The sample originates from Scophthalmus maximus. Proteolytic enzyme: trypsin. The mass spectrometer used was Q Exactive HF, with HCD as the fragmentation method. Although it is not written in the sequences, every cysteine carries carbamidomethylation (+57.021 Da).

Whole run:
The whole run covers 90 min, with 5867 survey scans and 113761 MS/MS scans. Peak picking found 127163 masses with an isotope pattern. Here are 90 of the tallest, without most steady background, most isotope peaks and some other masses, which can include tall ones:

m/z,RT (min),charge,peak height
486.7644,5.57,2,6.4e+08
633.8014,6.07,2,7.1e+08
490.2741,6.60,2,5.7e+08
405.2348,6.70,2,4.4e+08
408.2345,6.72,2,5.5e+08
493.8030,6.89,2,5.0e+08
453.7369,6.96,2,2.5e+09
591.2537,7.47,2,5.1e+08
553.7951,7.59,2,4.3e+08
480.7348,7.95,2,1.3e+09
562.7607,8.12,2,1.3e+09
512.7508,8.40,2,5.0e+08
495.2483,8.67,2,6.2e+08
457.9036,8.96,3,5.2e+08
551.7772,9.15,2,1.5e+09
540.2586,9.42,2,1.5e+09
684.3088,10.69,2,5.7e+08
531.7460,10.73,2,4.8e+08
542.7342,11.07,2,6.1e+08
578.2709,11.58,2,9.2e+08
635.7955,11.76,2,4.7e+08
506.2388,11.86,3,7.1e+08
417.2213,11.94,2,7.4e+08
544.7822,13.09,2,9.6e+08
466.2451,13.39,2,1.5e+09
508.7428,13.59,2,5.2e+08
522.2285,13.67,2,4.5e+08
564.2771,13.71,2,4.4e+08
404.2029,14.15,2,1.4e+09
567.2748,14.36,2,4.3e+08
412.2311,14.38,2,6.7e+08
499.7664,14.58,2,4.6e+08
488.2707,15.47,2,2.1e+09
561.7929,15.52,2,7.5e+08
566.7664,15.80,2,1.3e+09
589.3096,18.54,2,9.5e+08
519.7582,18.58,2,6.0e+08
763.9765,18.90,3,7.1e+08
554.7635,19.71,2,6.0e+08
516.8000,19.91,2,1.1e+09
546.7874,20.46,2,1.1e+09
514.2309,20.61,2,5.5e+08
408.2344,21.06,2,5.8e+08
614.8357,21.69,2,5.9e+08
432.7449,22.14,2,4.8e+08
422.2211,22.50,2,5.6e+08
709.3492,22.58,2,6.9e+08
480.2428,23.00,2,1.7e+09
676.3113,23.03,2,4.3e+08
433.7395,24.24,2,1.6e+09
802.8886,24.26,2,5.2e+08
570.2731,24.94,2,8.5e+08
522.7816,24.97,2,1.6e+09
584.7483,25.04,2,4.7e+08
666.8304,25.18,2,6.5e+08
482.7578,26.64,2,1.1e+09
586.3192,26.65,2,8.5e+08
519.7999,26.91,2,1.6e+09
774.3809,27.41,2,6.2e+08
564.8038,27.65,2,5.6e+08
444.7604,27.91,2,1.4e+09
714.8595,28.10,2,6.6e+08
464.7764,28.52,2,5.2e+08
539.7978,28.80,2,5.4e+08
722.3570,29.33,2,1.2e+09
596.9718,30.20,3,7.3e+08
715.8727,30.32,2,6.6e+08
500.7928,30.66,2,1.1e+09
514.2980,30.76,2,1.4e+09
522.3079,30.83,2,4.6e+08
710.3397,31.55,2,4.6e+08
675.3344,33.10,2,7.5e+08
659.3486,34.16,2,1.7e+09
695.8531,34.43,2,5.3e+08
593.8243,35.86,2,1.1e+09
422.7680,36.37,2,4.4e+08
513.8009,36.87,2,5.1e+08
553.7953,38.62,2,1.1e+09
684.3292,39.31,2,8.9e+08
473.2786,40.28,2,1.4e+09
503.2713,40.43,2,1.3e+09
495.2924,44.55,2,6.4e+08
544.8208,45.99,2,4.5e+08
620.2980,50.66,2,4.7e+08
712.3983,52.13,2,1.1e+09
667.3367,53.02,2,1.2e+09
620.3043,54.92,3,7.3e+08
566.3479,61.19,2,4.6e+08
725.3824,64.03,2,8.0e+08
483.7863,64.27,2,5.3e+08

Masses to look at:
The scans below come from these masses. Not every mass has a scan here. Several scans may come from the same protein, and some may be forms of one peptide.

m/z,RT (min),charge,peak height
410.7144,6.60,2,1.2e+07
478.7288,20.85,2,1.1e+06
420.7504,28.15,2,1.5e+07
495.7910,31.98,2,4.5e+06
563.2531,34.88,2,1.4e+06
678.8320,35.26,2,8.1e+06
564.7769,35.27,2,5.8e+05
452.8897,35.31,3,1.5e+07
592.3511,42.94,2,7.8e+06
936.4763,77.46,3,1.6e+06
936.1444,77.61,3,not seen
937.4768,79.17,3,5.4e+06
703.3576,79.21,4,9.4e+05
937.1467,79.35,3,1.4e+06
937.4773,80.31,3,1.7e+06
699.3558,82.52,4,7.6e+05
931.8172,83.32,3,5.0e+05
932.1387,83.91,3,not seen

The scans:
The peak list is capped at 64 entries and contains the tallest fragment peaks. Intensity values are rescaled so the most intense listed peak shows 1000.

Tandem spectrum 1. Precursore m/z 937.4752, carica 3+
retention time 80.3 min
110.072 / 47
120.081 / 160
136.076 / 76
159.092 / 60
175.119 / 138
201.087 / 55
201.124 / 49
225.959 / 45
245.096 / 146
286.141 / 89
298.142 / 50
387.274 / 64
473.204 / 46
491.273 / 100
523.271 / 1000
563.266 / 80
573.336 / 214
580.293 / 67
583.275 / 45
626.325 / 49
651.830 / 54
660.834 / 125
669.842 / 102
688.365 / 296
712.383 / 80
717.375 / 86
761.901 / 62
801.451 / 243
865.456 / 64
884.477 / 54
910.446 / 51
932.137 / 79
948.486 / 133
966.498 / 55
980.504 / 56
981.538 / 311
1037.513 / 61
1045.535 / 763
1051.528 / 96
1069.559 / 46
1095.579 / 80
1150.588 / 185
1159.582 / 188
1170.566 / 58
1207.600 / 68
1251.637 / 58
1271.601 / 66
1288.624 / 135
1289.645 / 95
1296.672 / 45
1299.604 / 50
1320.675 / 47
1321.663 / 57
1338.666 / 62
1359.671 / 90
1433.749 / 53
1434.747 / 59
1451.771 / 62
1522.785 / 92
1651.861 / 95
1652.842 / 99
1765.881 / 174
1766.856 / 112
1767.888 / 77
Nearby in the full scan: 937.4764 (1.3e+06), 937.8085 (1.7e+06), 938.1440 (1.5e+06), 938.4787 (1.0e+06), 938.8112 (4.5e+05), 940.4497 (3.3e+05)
Best candidate: LGDPAEFAHLVTSLAENPM[+15.9949]IN[+0.9840]GEVIR
Match probability: 0.98
Lower-ranked matches: none
Assignments: 110.07 -> imm. H; 120.08 -> imm. F; 175.12 -> y1; 201.09 -> int AE; 201.12 -> int VT; 245.10 -> int PM[+15.9949]; 286.14 -> b3; 298.14 -> int PAE; 387.27 -> y3; 491.27 -> y9-CH4SO^2; 523.27 -> y9^2; 573.34 -> y5; 580.29 -> y10^2; 583.28 -> b6; 626.33 -> b12^2; 660.83 -> b13-H2O^2; 669.84 -> b13^2; 688.37 -> y6; 717.38 -> b14-H2O^2; 761.90 -> b15^2; 801.45 -> y7; 948.49 -> y8; 981.54 -> y9-CH4SO; 1045.54 -> y9; 1051.53 -> b10; 1095.58 -> y10-CH4SO; 1150.59 -> b11; 1159.58 -> y10; 1251.64 -> b12; 1271.60 -> y11-NH3; 1288.62 -> y11; 1320.68 -> y24^2; 1338.67 -> b13; 1359.67 -> y12; 1433.75 -> b14-H2O; 1434.75 -> b14-H2O+i; 1451.77 -> b14; 1522.79 -> b15; 1651.86 -> b16; 1765.88 -> b17

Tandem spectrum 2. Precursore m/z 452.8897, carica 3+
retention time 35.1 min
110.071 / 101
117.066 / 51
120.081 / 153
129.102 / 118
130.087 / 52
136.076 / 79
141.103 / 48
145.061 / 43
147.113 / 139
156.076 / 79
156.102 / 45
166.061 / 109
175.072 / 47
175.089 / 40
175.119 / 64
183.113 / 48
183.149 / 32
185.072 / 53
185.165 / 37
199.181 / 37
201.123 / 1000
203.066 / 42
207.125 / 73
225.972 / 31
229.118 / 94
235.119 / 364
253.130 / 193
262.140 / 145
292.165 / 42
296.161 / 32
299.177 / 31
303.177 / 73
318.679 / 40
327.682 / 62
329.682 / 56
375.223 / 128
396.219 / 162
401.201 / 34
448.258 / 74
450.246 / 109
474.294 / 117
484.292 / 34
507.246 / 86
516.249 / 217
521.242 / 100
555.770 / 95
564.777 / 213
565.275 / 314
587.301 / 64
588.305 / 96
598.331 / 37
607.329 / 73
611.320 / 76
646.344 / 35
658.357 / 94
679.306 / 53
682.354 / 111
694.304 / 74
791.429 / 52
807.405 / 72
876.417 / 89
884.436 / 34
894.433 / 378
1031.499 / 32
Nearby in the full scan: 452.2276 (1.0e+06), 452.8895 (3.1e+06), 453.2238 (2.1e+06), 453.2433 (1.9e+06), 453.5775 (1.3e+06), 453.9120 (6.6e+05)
Best candidate: DLPHSLEDFQR
Match probability: 0.99
Lower-ranked matches: none
Assignments: 110.07 -> imm. H; 120.08 -> imm. F; 175.12 -> y1; 201.12 -> a2; 207.13 -> int PH-CO; 229.12 -> b2; 235.12 -> int PH; 303.18 -> y2; 450.25 -> y3; 507.25 -> y8-H2O^2; 516.25 -> y8^2; 555.77 -> y9-H2O^2; 564.78 -> y9^2; 565.28 -> y4; 679.31 -> int PHSLED; 807.41 -> y6; 876.42 -> y7-H2O; 894.43 -> y7; 1031.50 -> y8

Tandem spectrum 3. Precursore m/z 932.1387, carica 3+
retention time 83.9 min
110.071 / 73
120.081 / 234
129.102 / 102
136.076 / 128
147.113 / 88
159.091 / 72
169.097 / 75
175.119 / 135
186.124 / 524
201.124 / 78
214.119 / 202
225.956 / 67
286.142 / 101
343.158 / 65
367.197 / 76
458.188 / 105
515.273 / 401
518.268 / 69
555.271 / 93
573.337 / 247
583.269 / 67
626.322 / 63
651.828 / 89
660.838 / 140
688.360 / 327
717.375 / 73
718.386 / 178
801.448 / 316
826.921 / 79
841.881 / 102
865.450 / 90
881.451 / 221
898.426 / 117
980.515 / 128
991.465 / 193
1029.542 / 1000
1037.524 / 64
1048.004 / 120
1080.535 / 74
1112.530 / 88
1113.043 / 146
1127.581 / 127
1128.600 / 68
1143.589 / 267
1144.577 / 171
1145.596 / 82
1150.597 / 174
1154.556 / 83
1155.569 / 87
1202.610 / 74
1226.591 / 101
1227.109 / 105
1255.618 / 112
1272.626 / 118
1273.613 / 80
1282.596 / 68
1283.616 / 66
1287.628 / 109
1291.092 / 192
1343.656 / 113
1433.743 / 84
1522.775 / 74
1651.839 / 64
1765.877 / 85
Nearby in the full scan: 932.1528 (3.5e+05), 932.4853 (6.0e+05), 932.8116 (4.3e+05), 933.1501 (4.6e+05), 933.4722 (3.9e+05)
Against scan 1, this peptide measures about 16.01 Da lighter. The peaks in common include scan 1's b12^2, b15, b16, b17, y1, y5, y6 and y7. Moved by the same mass, divided by the ion's charge: that scan's y9 to 1029.54, y9^2 to 515.27, y10 to 1143.59, y11 to 1272.63, y12 to 1343.66.
Best candidate: LGDPAEFAHLVTSLAENPMIN[+0.9840]GEVIR
Match probability: 0.90
Lower-ranked matches: none
Assignments: 110.07 -> imm. H; 120.08 -> imm. F; 169.10 -> int PA; 175.12 -> y1; 201.12 -> int VT; 286.14 -> b3; 515.27 -> y9^2; 573.34 -> y5; 583.27 -> b6; 626.32 -> b12^2; 660.84 -> b13-H2O^2; 688.36 -> y6; 717.38 -> b14-H2O^2; 801.45 -> y7; 1029.54 -> y9; 1143.59 -> y10; 1150.60 -> b11; 1255.62 -> y11-NH3; 1272.63 -> y11; 1343.66 -> y12; 1433.74 -> b14-H2O; 1522.78 -> b15; 1651.84 -> b16; 1765.88 -> b17

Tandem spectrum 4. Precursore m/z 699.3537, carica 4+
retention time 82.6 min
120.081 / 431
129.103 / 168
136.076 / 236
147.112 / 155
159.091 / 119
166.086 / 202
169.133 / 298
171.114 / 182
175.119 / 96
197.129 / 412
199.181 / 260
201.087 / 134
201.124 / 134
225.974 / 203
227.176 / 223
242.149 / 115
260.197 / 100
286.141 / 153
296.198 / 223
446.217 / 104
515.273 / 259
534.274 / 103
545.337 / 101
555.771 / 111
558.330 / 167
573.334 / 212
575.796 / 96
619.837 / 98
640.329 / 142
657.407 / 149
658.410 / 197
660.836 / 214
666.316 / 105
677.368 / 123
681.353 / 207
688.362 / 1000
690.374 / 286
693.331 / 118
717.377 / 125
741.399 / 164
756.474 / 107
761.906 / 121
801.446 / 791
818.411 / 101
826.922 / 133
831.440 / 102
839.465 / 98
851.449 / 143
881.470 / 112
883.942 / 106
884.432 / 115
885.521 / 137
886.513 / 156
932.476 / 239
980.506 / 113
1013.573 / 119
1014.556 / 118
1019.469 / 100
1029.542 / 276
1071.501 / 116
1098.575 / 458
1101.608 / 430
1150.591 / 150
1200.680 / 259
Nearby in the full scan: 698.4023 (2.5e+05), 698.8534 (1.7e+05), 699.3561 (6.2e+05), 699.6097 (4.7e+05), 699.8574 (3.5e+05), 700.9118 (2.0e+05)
Same neutral mass as scan 3, at another charge. The peaks in common include scan 3's b3, b11, y1, y5, y6, y7, y9 and y9^2.
Best candidate: LGDPAEFAHLVTSLAENPMIN[+0.9840]GEVIR
Match probability: 0.90
Lower-ranked matches: none
Assignments: 120.08 -> imm. F; 171.11 -> b2; 175.12 -> y1; 286.14 -> b3; 515.27 -> y9^2; 573.33 -> y5; 575.80 -> b11^2; 660.84 -> b13-H2O^2; 688.36 -> y6; 717.38 -> b14-H2O^2; 761.91 -> b15^2; 801.45 -> y7; 932.48 -> y8; 1029.54 -> y9; 1150.59 -> b11

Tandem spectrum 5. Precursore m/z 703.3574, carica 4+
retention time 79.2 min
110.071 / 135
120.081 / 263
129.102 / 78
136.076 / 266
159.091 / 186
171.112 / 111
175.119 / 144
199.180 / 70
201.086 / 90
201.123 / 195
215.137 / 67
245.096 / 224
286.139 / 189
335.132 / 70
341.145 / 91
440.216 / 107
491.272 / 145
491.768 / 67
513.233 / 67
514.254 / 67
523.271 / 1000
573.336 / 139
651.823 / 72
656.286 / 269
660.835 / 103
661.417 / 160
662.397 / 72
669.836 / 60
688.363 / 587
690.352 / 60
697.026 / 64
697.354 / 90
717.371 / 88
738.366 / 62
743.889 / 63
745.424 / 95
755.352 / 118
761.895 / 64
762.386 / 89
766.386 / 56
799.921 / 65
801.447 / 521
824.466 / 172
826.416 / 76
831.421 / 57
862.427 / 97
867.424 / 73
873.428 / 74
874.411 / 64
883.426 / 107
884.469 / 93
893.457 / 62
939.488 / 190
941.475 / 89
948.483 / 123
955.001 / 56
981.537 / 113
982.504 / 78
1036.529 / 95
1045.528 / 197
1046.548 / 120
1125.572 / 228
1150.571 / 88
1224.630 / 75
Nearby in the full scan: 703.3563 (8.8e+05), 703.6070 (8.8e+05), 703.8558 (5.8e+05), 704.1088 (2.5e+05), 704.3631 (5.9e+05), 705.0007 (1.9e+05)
Same neutral mass as scan 1, at another charge. The peaks in common include scan 1's b15^2, y1, y5, y6, y7, y8, y9 and y9^2.
Best candidate: LGDPAEFAHLVTSLAENPM[+15.9949]IN[+0.9840]GEVIR
Match probability: 0.90
Lower-ranked matches: none
Assignments: 110.07 -> imm. H; 120.08 -> imm. F; 171.11 -> b2; 175.12 -> y1; 201.09 -> int AE; 201.12 -> int VT; 245.10 -> int PM[+15.9949]; 286.14 -> b3; 341.15 -> int ENP; 491.27 -> y9-CH4SO^2; 523.27 -> y9^2; 573.34 -> y5; 660.84 -> b13-H2O^2; 669.84 -> b13^2; 688.36 -> y6; 717.37 -> b14-H2O^2; 761.90 -> b15^2; 801.45 -> y7; 826.42 -> b16^2; 883.43 -> b17^2; 948.48 -> y8; 981.54 -> y9-CH4SO; 1045.53 -> y9; 1150.57 -> b11

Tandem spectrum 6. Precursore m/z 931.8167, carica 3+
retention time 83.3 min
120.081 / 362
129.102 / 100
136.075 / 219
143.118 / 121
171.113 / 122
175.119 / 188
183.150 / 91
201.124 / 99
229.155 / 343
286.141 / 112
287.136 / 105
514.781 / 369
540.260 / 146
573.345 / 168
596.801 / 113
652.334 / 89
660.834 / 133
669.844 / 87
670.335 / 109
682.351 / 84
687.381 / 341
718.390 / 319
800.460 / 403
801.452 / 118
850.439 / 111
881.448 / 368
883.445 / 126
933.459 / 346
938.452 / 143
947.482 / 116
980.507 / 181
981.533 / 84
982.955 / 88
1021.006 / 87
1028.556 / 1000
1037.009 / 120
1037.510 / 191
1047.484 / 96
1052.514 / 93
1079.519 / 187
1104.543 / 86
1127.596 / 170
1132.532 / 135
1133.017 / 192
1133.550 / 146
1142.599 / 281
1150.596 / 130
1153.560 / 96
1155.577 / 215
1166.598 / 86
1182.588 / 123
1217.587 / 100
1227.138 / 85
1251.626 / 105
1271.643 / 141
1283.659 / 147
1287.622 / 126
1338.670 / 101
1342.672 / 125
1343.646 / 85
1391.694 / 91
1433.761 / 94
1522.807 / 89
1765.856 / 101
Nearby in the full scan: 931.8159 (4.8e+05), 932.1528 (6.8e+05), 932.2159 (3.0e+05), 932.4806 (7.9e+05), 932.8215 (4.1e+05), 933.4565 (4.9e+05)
Compared with scan 4, this peptide measures about 0.96 Da lighter. Recurring here: that scan's b2, b3, b11, y1 and y5. Moved by the same mass, divided by the ion's charge: scan 4's y9^2 to 514.78.
Best candidate: LGDPAEFAHLVTSLAENPMINGEVIR
Match probability: 0.98
Lower-ranked matches: none
Assignments: 120.08 -> imm. F; 143.12 -> a2; 171.11 -> b2; 175.12 -> y1; 201.12 -> int VT; 286.14 -> b3; 514.78 -> y9^2; 573.35 -> y5; 660.83 -> b13-H2O^2; 669.84 -> b13^2; 687.38 -> y6; 800.46 -> y7; 883.45 -> b17^2; 938.45 -> b9; 1028.56 -> y9; 1142.60 -> y10; 1150.60 -> b11; 1251.63 -> b12; 1271.64 -> y11; 1338.67 -> b13; 1342.67 -> y12; 1433.76 -> b14-H2O; 1522.81 -> b15; 1765.86 -> b17
Another precursor seems to contribute: YFAGNLASGGAAGATSLCFVYPLDFAR, charge 3, m/z 932.79; its peaks: 718.39 -> y6; 881.45 -> y7; 1127.60 -> y9; 1287.62 -> y10

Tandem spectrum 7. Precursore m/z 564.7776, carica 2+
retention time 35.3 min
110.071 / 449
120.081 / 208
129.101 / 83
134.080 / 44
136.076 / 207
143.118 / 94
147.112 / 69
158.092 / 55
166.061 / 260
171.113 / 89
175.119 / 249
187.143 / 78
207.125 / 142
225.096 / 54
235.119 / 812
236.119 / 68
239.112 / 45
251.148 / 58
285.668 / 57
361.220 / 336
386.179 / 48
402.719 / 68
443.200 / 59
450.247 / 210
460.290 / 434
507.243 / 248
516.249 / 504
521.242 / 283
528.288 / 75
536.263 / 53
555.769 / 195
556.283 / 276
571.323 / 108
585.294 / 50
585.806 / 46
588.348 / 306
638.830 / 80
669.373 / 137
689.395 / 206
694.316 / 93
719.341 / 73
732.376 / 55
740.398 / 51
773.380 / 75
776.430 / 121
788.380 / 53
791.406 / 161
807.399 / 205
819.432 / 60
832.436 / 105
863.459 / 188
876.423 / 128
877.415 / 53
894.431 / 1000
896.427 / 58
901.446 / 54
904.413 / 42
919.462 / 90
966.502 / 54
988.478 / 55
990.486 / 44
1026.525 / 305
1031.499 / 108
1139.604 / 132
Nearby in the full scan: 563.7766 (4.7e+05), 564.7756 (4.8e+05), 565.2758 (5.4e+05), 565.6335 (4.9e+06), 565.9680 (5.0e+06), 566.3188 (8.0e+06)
Compared with scan 2, the neutral mass is about 228.11 Da lighter. Recurring here: that scan's y1, y3, y6, y7, y8 and y8^2.
Best candidate: PHSLEDFQR
Match probability: 0.99
Lower-ranked matches: none
Assignments: 110.07 -> imm. H; 120.08 -> imm. F; 158.09 -> y1-NH3; 175.12 -> y1; 207.13 -> a2; 235.12 -> b2; 450.25 -> y3; 507.24 -> y8-H2O^2; 516.25 -> y8^2; 555.77 -> precursor-H2O^2; 694.32 -> y5; 807.40 -> y6; 876.42 -> y7-H2O; 894.43 -> y7; 1031.50 -> y8

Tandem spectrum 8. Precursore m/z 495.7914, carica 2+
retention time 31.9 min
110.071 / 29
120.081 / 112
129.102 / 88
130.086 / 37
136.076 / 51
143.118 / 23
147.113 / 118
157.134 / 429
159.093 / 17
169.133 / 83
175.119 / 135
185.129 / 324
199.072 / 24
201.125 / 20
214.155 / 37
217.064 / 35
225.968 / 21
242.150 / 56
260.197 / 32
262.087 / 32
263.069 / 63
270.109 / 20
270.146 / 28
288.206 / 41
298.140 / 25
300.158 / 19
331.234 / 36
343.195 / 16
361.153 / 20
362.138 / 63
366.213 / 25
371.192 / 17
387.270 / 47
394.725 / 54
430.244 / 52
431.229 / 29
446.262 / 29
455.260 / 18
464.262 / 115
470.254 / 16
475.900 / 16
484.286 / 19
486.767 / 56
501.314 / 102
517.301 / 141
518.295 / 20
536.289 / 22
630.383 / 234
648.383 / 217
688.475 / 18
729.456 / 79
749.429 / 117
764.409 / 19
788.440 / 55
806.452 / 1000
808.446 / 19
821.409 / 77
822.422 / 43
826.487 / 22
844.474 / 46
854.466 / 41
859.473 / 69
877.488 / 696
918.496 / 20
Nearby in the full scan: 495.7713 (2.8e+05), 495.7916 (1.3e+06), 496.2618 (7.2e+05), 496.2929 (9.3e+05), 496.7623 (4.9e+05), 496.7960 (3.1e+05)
Best candidate: IAGTFNVIR
Match probability: 0.99
Lower-ranked matches: none
Assignments: 120.08 -> imm. F; 157.13 -> a2; 175.12 -> y1; 185.13 -> b2; 214.16 -> a3; 242.15 -> b3; 288.21 -> y2; 343.20 -> b4; 366.21 -> y6-H2O^2; 387.27 -> y3; 394.73 -> y7-H2O^2; 430.24 -> y8-H2O^2; 484.29 -> y4-NH3; 501.31 -> y4; 648.38 -> y5; 749.43 -> y6; 788.44 -> y7-H2O; 806.45 -> y7; 859.47 -> y8-H2O; 877.49 -> y8

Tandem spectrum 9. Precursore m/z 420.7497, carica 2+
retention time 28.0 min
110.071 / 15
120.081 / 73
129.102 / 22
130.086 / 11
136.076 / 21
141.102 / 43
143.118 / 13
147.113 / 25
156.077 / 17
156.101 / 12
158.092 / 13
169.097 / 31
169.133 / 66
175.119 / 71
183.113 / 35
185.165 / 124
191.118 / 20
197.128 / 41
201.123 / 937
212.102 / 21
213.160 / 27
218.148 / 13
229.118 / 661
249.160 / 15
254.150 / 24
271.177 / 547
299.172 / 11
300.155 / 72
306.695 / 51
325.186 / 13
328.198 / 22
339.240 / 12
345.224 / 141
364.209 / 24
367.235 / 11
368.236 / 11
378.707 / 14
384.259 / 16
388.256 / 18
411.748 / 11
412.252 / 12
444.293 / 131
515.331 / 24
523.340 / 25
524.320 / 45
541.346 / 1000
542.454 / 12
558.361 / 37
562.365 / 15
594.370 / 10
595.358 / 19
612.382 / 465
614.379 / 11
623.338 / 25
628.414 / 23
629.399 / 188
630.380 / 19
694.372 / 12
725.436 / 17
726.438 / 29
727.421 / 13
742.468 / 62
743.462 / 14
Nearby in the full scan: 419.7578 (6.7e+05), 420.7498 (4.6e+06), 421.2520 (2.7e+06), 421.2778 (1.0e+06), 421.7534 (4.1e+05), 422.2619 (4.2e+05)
Best candidate: DLAPVGIR
Match probability: 0.95
Lower-ranked matches: none
Assignments: 141.10 -> int AP-CO; 158.09 -> y1-NH3; 169.10 -> int AP; 169.13 -> int PV-CO; 175.12 -> y1; 197.13 -> int PV; 201.12 -> a2; 229.12 -> b2; 254.15 -> int PVG; 271.18 -> y5^2; 300.16 -> b3; 306.70 -> y6^2; 325.19 -> int APVG; 328.20 -> y3-NH3; 345.22 -> y3; 367.24 -> int PVGI; 411.75 -> precursor-H2O^2; 444.29 -> y4; 524.32 -> y5-NH3; 541.35 -> y5; 595.36 -> y6-NH3; 612.38 -> y6

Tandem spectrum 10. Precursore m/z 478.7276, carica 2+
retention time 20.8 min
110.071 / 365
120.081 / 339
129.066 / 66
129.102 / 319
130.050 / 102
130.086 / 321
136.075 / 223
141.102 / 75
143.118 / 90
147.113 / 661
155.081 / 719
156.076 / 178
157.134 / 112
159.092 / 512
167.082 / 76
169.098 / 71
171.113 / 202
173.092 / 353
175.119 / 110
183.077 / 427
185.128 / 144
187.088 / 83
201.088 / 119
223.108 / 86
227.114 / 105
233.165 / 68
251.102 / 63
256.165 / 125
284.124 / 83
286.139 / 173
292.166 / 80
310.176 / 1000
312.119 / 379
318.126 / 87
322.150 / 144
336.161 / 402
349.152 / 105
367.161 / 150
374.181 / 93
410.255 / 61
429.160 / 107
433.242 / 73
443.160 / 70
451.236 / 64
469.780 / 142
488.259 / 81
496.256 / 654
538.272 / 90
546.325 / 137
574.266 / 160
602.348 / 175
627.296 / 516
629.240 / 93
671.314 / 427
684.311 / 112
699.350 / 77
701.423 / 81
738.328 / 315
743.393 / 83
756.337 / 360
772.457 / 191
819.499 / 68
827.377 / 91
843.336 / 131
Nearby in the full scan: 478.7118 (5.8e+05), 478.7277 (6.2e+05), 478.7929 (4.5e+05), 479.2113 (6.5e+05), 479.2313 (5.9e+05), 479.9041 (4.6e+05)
Best candidate: LGDPAEFAH
Match probability: 0.99
Lower-ranked matches: none
Assignments: 110.07 -> imm. H; 120.08 -> imm. F; 143.12 -> a2; 156.08 -> y1; 171.11 -> b2; 227.11 -> y2; 286.14 -> b3; 336.16 -> y6^2; 374.18 -> y3; 574.27 -> y5; 671.31 -> y6

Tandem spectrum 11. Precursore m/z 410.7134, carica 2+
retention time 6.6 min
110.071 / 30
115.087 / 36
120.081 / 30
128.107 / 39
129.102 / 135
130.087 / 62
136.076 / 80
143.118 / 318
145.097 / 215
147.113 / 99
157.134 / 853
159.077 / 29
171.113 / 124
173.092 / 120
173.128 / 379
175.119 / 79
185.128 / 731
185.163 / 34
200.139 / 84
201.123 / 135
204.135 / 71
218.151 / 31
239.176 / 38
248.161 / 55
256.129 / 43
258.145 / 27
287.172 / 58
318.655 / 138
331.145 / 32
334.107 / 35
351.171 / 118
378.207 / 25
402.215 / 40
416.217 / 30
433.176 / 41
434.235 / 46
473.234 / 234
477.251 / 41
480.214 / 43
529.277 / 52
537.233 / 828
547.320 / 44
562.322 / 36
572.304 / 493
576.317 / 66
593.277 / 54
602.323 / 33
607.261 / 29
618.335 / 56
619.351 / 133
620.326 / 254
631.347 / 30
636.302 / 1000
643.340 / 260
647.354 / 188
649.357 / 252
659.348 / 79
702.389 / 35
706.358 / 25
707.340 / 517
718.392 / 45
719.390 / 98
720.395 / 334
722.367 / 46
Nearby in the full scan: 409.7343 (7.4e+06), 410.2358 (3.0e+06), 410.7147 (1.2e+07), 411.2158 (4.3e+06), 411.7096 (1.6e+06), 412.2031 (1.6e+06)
Best candidate: LAVGEM[+15.9949]GK
Match probability: 0.99
Lower-ranked matches: none
Assignments: 129.10 -> y1-H2O; 130.09 -> y1-NH3; 143.12 -> int AV-CO; 147.11 -> y1; 157.13 -> a2; 171.11 -> int AV; 185.13 -> b2; 204.14 -> y2; 287.17 -> y3-CH4SO; 318.66 -> y6^2; 334.11 -> int GEM[+15.9949]; 351.17 -> y3; 416.22 -> y4-CH4SO; 433.18 -> int VGEM[+15.9949]; 473.23 -> y5-CH4SO; 480.21 -> y4; 537.23 -> y5; 572.30 -> y6-CH4SO; 636.30 -> y6; 643.34 -> y7-CH4SO; 707.34 -> y7
Another precursor seems to contribute: TAAVCVAK, charge 2, m/z 410.22; its peaks: 173.09 -> b2; 218.15 -> y2; 477.25 -> y4; 576.32 -> y5; 647.35 -> y6; 718.39 -> y7

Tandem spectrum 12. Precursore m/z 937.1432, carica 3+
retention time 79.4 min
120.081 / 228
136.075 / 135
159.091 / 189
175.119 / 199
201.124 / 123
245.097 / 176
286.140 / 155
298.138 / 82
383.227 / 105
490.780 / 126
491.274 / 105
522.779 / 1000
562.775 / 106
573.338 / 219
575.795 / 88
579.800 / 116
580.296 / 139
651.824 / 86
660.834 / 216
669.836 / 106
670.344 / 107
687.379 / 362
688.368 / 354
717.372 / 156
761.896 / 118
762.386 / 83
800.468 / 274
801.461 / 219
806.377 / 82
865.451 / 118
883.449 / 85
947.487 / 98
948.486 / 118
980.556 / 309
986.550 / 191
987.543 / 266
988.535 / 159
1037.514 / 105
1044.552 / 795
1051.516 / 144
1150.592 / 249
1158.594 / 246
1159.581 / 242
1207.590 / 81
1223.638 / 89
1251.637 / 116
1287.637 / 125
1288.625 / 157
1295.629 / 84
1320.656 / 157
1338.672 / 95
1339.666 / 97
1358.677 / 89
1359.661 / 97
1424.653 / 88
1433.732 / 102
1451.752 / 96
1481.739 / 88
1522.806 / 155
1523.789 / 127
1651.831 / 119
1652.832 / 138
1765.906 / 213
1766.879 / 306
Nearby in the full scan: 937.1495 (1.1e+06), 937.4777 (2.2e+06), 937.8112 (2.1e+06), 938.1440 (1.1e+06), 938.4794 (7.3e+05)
Against scan 5, this peptide measures about 0.99 Da lighter. Shared peaks include scan 5's b3, b11, b13^2, b15^2, y1 and y5. Shifted by that mass, divided by the ion's charge: that scan's y6 to 687.38, y7 to 800.47, y9 to 1044.55, y9^2 to 522.78.
Best candidate: LGDPAEFAHLVTSLAENPM[+15.9949]INGEVIR
Match probability: 0.99
Lower-ranked matches: none
Assignments: 120.08 -> imm. F; 175.12 -> y1; 201.12 -> int VT; 245.10 -> int PM[+15.9949]; 286.14 -> b3; 298.14 -> int PAE; 490.78 -> y9-CH4SO^2; 522.78 -> y9^2; 573.34 -> y5; 575.80 -> b11^2; 579.80 -> y10^2; 580.30 -> y10^2+i; 660.83 -> b13-H2O^2; 669.84 -> b13^2; 670.34 -> b13^2+i; 687.38 -> y6; 717.37 -> b14-H2O^2; 761.90 -> b15^2; 800.47 -> y7; 883.45 -> b17^2; 980.56 -> y9-CH4SO; 1044.55 -> y9; 1051.52 -> b10; 1150.59 -> b11; 1158.59 -> y10; 1223.64 -> a12; 1251.64 -> b12; 1287.64 -> y11; 1320.66 -> b13-H2O; 1338.67 -> b13; 1339.67 -> y25-H2O^2; 1358.68 -> y12; 1433.73 -> b14-H2O; 1451.75 -> b14; 1522.81 -> b15; 1651.83 -> b16; 1652.83 -> b16+i

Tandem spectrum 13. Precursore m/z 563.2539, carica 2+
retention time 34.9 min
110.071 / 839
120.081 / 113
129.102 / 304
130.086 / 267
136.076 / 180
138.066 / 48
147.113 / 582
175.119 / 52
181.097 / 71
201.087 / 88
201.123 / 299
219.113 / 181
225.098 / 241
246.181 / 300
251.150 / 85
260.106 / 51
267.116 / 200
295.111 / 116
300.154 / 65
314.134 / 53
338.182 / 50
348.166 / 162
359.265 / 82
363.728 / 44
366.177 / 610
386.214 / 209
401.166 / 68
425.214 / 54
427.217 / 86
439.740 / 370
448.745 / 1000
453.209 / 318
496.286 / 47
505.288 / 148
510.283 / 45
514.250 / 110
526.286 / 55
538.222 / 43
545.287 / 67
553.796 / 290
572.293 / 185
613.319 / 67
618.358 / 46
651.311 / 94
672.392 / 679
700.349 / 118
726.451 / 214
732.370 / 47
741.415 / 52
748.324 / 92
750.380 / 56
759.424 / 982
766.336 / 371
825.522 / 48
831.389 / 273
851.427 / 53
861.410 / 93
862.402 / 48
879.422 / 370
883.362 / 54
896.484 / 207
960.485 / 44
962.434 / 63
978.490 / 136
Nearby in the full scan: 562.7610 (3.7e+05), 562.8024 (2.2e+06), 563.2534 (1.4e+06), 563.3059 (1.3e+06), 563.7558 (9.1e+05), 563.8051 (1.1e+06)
Best candidate: YMMQWPGGR
Match probability: 0.90
Lower-ranked matches: none
Assignments: 136.08 -> imm. Y; 175.12 -> y1; 267.12 -> a2; 295.11 -> b2; 386.21 -> y4; 572.29 -> y5; 700.35 -> y6; 831.39 -> y7; 962.43 -> y8

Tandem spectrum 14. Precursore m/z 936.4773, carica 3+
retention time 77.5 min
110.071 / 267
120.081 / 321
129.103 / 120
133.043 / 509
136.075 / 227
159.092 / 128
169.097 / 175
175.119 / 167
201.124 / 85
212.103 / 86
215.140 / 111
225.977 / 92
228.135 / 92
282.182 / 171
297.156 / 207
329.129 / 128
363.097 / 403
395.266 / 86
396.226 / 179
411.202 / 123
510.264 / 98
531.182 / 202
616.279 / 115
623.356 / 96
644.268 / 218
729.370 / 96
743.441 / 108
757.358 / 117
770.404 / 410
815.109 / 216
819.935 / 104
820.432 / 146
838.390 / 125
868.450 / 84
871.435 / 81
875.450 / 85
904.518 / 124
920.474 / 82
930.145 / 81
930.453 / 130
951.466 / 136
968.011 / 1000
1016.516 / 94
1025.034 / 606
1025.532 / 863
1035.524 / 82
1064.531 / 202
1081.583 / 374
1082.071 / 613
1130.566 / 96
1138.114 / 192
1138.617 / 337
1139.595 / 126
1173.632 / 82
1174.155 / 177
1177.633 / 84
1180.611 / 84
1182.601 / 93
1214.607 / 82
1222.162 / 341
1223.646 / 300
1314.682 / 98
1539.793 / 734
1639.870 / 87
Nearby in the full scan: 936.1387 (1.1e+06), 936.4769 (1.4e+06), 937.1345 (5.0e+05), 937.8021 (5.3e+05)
Best candidate: SDCPALLNPAQVPQHLLLMCCVLR selected as M+2
Match probability: 0.99
Lower-ranked matches: none
Assignments: 110.07 -> imm. H; 133.04 -> imm. C(cam); 169.10 -> int PA; 175.12 -> y1; 212.10 -> int NP; 228.14 -> int LN; 282.18 -> int PAL; 297.16 -> int PAQ; 329.13 -> int CPA; 363.10 -> b3; 395.27 -> int PALL; 396.23 -> int LNPA; 411.20 -> int NPAQ; 531.18 -> b5; 616.28 -> a6; 644.27 -> b6; 757.36 -> b7; 770.40 -> y12^2; 815.11 -> y21^3; 819.94 -> y13^2; 820.43 -> y13^2+i; 868.45 -> y22^3; 871.44 -> b16^2; 875.45 -> y14-NH3^2; 930.15 -> precursor-NH3^3; 951.47 -> y7; 968.01 -> y16^2; 1016.52 -> y17-NH3^2; 1025.03 -> y17^2; 1025.53 -> y17^2+i; 1064.53 -> y8; 1081.58 -> y18^2; 1138.11 -> y19^2; 1138.62 -> y19^2+i; 1173.63 -> y20^2; 1177.63 -> y9; 1222.16 -> y21^2; 1314.68 -> y10; 1539.79 -> y12

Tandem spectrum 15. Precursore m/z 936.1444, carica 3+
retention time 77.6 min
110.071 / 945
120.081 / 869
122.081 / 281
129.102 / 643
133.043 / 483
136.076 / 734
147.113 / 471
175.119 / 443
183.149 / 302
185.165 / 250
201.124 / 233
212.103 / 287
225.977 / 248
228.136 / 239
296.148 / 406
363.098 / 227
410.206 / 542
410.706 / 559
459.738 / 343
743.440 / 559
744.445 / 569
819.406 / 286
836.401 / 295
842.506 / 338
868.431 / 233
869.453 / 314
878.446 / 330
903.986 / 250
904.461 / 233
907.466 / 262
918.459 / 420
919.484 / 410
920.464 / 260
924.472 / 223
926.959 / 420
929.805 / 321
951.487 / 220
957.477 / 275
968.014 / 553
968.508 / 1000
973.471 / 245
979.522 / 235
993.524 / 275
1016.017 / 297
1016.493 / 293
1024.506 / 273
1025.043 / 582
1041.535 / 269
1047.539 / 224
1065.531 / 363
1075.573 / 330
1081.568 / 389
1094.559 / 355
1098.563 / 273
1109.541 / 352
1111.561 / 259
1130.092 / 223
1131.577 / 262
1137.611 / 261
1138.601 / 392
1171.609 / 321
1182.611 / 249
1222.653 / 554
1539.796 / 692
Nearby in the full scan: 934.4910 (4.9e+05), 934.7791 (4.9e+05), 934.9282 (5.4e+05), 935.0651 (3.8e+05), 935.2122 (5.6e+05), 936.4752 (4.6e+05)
Best candidate: SDCPALLNPAQVPQHLLLMCCVLR selected as M+1
Match probability: 0.85
Lower-ranked matches: none
Assignments: 110.07 -> imm. H; 133.04 -> imm. C(cam); 175.12 -> y1; 363.10 -> b3; 919.48 -> y15^2; 929.81 -> precursor-H2O^3; 968.01 -> y16^2; 968.51 -> y16^2+i; 1025.04 -> y17^2; 1041.54 -> b19-NH3^2; 1081.57 -> y18^2; 1539.80 -> y12

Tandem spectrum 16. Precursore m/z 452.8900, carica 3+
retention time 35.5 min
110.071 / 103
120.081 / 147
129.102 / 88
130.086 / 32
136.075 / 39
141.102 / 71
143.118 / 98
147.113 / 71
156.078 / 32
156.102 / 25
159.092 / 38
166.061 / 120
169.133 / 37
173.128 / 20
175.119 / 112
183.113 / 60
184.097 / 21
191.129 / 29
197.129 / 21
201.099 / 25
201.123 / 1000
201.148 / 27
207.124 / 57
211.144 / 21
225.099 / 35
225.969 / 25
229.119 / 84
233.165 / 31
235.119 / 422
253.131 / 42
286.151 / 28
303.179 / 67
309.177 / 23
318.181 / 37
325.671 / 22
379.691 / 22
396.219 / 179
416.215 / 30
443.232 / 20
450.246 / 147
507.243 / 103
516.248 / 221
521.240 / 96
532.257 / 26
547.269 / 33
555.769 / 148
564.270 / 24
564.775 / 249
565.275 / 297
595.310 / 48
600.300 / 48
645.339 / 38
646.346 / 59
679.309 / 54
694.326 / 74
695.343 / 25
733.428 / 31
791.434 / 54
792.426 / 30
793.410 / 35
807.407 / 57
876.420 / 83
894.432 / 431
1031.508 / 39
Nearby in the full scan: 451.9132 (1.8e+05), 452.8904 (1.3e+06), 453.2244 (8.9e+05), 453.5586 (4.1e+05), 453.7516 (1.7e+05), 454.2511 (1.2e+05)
Same precursor as scan 2 and at about the same time. Recurring here: that scan's y2, y3, y4, y6, y7, y8, y8^2 and y9^2.
Best candidate: DLPHSLEDFQR
Match probability: 0.99
Lower-ranked matches: none
Assignments: 110.07 -> imm. H; 120.08 -> imm. F; 175.12 -> y1; 201.12 -> a2; 207.12 -> int PH-CO; 211.14 -> int LP; 225.10 -> int HS; 229.12 -> b2; 235.12 -> int PH; 286.15 -> y2-NH3; 303.18 -> y2; 450.25 -> y3; 507.24 -> y8-H2O^2; 516.25 -> y8^2; 532.26 -> b5-H2O; 547.27 -> y4-H2O; 555.77 -> y9-H2O^2; 564.78 -> y9^2; 565.28 -> y4; 645.34 -> b6-H2O; 679.31 -> int PHSLED; 694.33 -> y5; 807.41 -> y6; 876.42 -> y7-H2O; 894.43 -> y7; 1031.51 -> y8

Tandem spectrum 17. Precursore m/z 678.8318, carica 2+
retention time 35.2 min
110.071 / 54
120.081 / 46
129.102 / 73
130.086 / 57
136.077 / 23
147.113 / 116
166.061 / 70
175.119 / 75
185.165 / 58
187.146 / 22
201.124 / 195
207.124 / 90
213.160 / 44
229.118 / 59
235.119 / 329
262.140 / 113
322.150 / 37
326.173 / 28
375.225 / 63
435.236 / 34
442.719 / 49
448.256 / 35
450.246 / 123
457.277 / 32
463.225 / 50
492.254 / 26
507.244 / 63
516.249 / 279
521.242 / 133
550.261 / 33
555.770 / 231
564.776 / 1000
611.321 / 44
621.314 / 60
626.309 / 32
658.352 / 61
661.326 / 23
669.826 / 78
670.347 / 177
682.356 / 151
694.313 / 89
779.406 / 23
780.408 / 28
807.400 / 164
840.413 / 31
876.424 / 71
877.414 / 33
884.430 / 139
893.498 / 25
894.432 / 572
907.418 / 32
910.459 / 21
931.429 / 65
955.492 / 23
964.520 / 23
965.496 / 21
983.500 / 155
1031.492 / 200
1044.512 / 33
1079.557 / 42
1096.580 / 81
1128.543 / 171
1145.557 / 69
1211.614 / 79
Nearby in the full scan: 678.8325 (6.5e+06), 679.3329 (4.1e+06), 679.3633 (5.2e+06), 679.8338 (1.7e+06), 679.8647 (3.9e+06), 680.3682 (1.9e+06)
The same neutral mass as scan 16, at another charge and at about the same time. Shared peaks include that scan's y1, y3, y5, y6, y7, y8, y8^2 and y9^2.
Best candidate: DLPHSLEDFQR
Match probability: 0.99
Lower-ranked matches: none
Assignments: 110.07 -> imm. H; 120.08 -> imm. F; 175.12 -> y1; 201.12 -> a2; 207.12 -> int PH-CO; 229.12 -> b2; 235.12 -> int PH; 322.15 -> int PHS; 326.17 -> b3; 435.24 -> a4; 450.25 -> y3; 463.23 -> b4; 507.24 -> y8-H2O^2; 516.25 -> y8^2; 550.26 -> b5; 555.77 -> y9-H2O^2; 564.78 -> y9^2; 621.31 -> y10^2; 669.83 -> precursor-H2O^2; 694.31 -> y5; 807.40 -> y6; 876.42 -> y7-H2O; 894.43 -> y7; 907.42 -> b8; 1031.49 -> y8; 1128.54 -> y9
Another precursor seems to contribute: VLTLDNMNPNVK, charge 2, m/z 679.36; its peaks: 147.11 -> y1; 213.16 -> b2; 457.28 -> y4; 931.43 -> y8; 1044.51 -> y9; 1145.56 -> y10; 1211.61 -> b11

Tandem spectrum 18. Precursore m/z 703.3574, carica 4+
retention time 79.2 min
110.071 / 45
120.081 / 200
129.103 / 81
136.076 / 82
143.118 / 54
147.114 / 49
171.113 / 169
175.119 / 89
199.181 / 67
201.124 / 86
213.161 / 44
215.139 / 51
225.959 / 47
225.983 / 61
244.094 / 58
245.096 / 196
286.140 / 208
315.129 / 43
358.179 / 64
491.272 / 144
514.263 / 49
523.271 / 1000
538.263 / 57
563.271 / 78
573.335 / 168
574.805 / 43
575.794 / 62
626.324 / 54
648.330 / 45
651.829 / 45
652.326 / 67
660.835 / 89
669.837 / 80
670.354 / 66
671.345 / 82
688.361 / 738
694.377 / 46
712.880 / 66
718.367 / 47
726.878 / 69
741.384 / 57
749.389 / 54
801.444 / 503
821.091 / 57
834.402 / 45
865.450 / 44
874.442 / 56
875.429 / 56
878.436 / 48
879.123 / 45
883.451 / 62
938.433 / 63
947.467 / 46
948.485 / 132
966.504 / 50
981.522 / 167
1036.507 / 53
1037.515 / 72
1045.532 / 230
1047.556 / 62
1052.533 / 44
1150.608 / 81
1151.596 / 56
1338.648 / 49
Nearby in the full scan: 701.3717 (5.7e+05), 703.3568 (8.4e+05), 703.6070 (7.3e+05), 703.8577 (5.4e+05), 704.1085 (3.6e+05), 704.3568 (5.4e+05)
The same precursor as scan 5 and at about the same time. Recurring here: scan 5's b13^2, y1, y5, y6, y7, y8, y9 and y9^2.
Best candidate: LGDPAEFAHLVTSLAENPM[+15.9949]IN[+0.9840]GEVIR
Match probability: 0.90
Lower-ranked matches: none
Assignments: 110.07 -> imm. H; 120.08 -> imm. F; 143.12 -> a2; 171.11 -> b2; 175.12 -> y1; 201.12 -> int VT; 213.16 -> int LV; 244.09 -> int EN; 245.10 -> int PM[+15.9949]; 286.14 -> b3; 315.13 -> int AEN; 358.18 -> int PM[+15.9949]I; 491.27 -> y9-CH4SO^2; 514.26 -> y9-H2O^2; 523.27 -> y9^2; 573.34 -> y5; 575.79 -> b11^2; 626.32 -> b12^2; 660.84 -> b13-H2O^2; 669.84 -> b13^2; 670.35 -> y6-H2O; 671.35 -> y6-NH3; 688.36 -> y6; 801.44 -> y7; 874.44 -> b17-H2O^2; 883.45 -> b17^2; 938.43 -> b9; 948.49 -> y8; 1045.53 -> y9; 1150.61 -> b11; 1338.65 -> b13

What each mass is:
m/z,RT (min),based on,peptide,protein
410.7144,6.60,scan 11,LAVGEM[+15.9949]GK,3-hydroxyacyl-CoA dehydrogenase type-2 (A0A6A4STG5)
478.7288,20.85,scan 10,LGDPAEFAH,3-hydroxyacyl-CoA dehydrogenase type-2 (A0A6A4STG5)
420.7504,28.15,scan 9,DLAPVGIR,3-hydroxyacyl-CoA dehydrogenase type-2 (A0A6A4STG5)
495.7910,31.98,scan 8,IAGTFNVIR,3-hydroxyacyl-CoA dehydrogenase type-2 (A0A6A4STG5)
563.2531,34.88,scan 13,YMMQWPGGR,3-hydroxyacyl-CoA dehydrogenase type-2 (A0A6A4STG5)
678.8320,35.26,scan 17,DLPHSLEDFQR,3-hydroxyacyl-CoA dehydrogenase type-2 (A0A6A4STG5)
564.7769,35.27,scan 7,PHSLEDFQR,3-hydroxyacyl-CoA dehydrogenase type-2 (A0A6A4STG5)
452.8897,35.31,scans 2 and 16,DLPHSLEDFQR,3-hydroxyacyl-CoA dehydrogenase type-2 (A0A6A4STG5)
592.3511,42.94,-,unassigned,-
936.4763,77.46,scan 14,SDCPALLNPAQVPQHLLLMCCVLR selected as M+2,3-hydroxyacyl-CoA dehydrogenase type-2 (A0A6A4STG5)
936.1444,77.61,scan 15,SDCPALLNPAQVPQHLLLMCCVLR selected as M+1,3-hydroxyacyl-CoA dehydrogenase type-2 (A0A6A4STG5)
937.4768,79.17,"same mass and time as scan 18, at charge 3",LGDPAEFAHLVTSLAENPM[+15.9949]IN[+0.9840]GEVIR,3-hydroxyacyl-CoA dehydrogenase type-2 (A0A6A4STG5)
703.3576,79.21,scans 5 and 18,LGDPAEFAHLVTSLAENPM[+15.9949]IN[+0.9840]GEVIR,3-hydroxyacyl-CoA dehydrogenase type-2 (A0A6A4STG5)
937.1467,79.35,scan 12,LGDPAEFAHLVTSLAENPM[+15.9949]INGEVIR,3-hydroxyacyl-CoA dehydrogenase type-2 (A0A6A4STG5)
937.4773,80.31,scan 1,LGDPAEFAHLVTSLAENPM[+15.9949]IN[+0.9840]GEVIR,3-hydroxyacyl-CoA dehydrogenase type-2 (A0A6A4STG5)
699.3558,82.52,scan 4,LGDPAEFAHLVTSLAENPMIN[+0.9840]GEVIR,3-hydroxyacyl-CoA dehydrogenase type-2 (A0A6A4STG5)
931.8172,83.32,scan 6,LGDPAEFAHLVTSLAENPMINGEVIR,3-hydroxyacyl-CoA dehydrogenase type-2 (A0A6A4STG5)
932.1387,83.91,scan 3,LGDPAEFAHLVTSLAENPMIN[+0.9840]GEVIR,3-hydroxyacyl-CoA dehydrogenase type-2 (A0A6A4STG5)

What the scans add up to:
- Scans 1, 2, 3, 4, 5, 6, 7, 8, 9, 10, 11, 12, 13, 14, 15, 16, 17 and 18: 9 peptides of 3-hydroxyacyl-CoA dehydrogenase type-2 (F2P81_011301, A0A6A4STG5). These scans cover residues 754-786, 1139-1149, 1155-1171, 1218-1225 and 1260-1285 of its 1294 residues.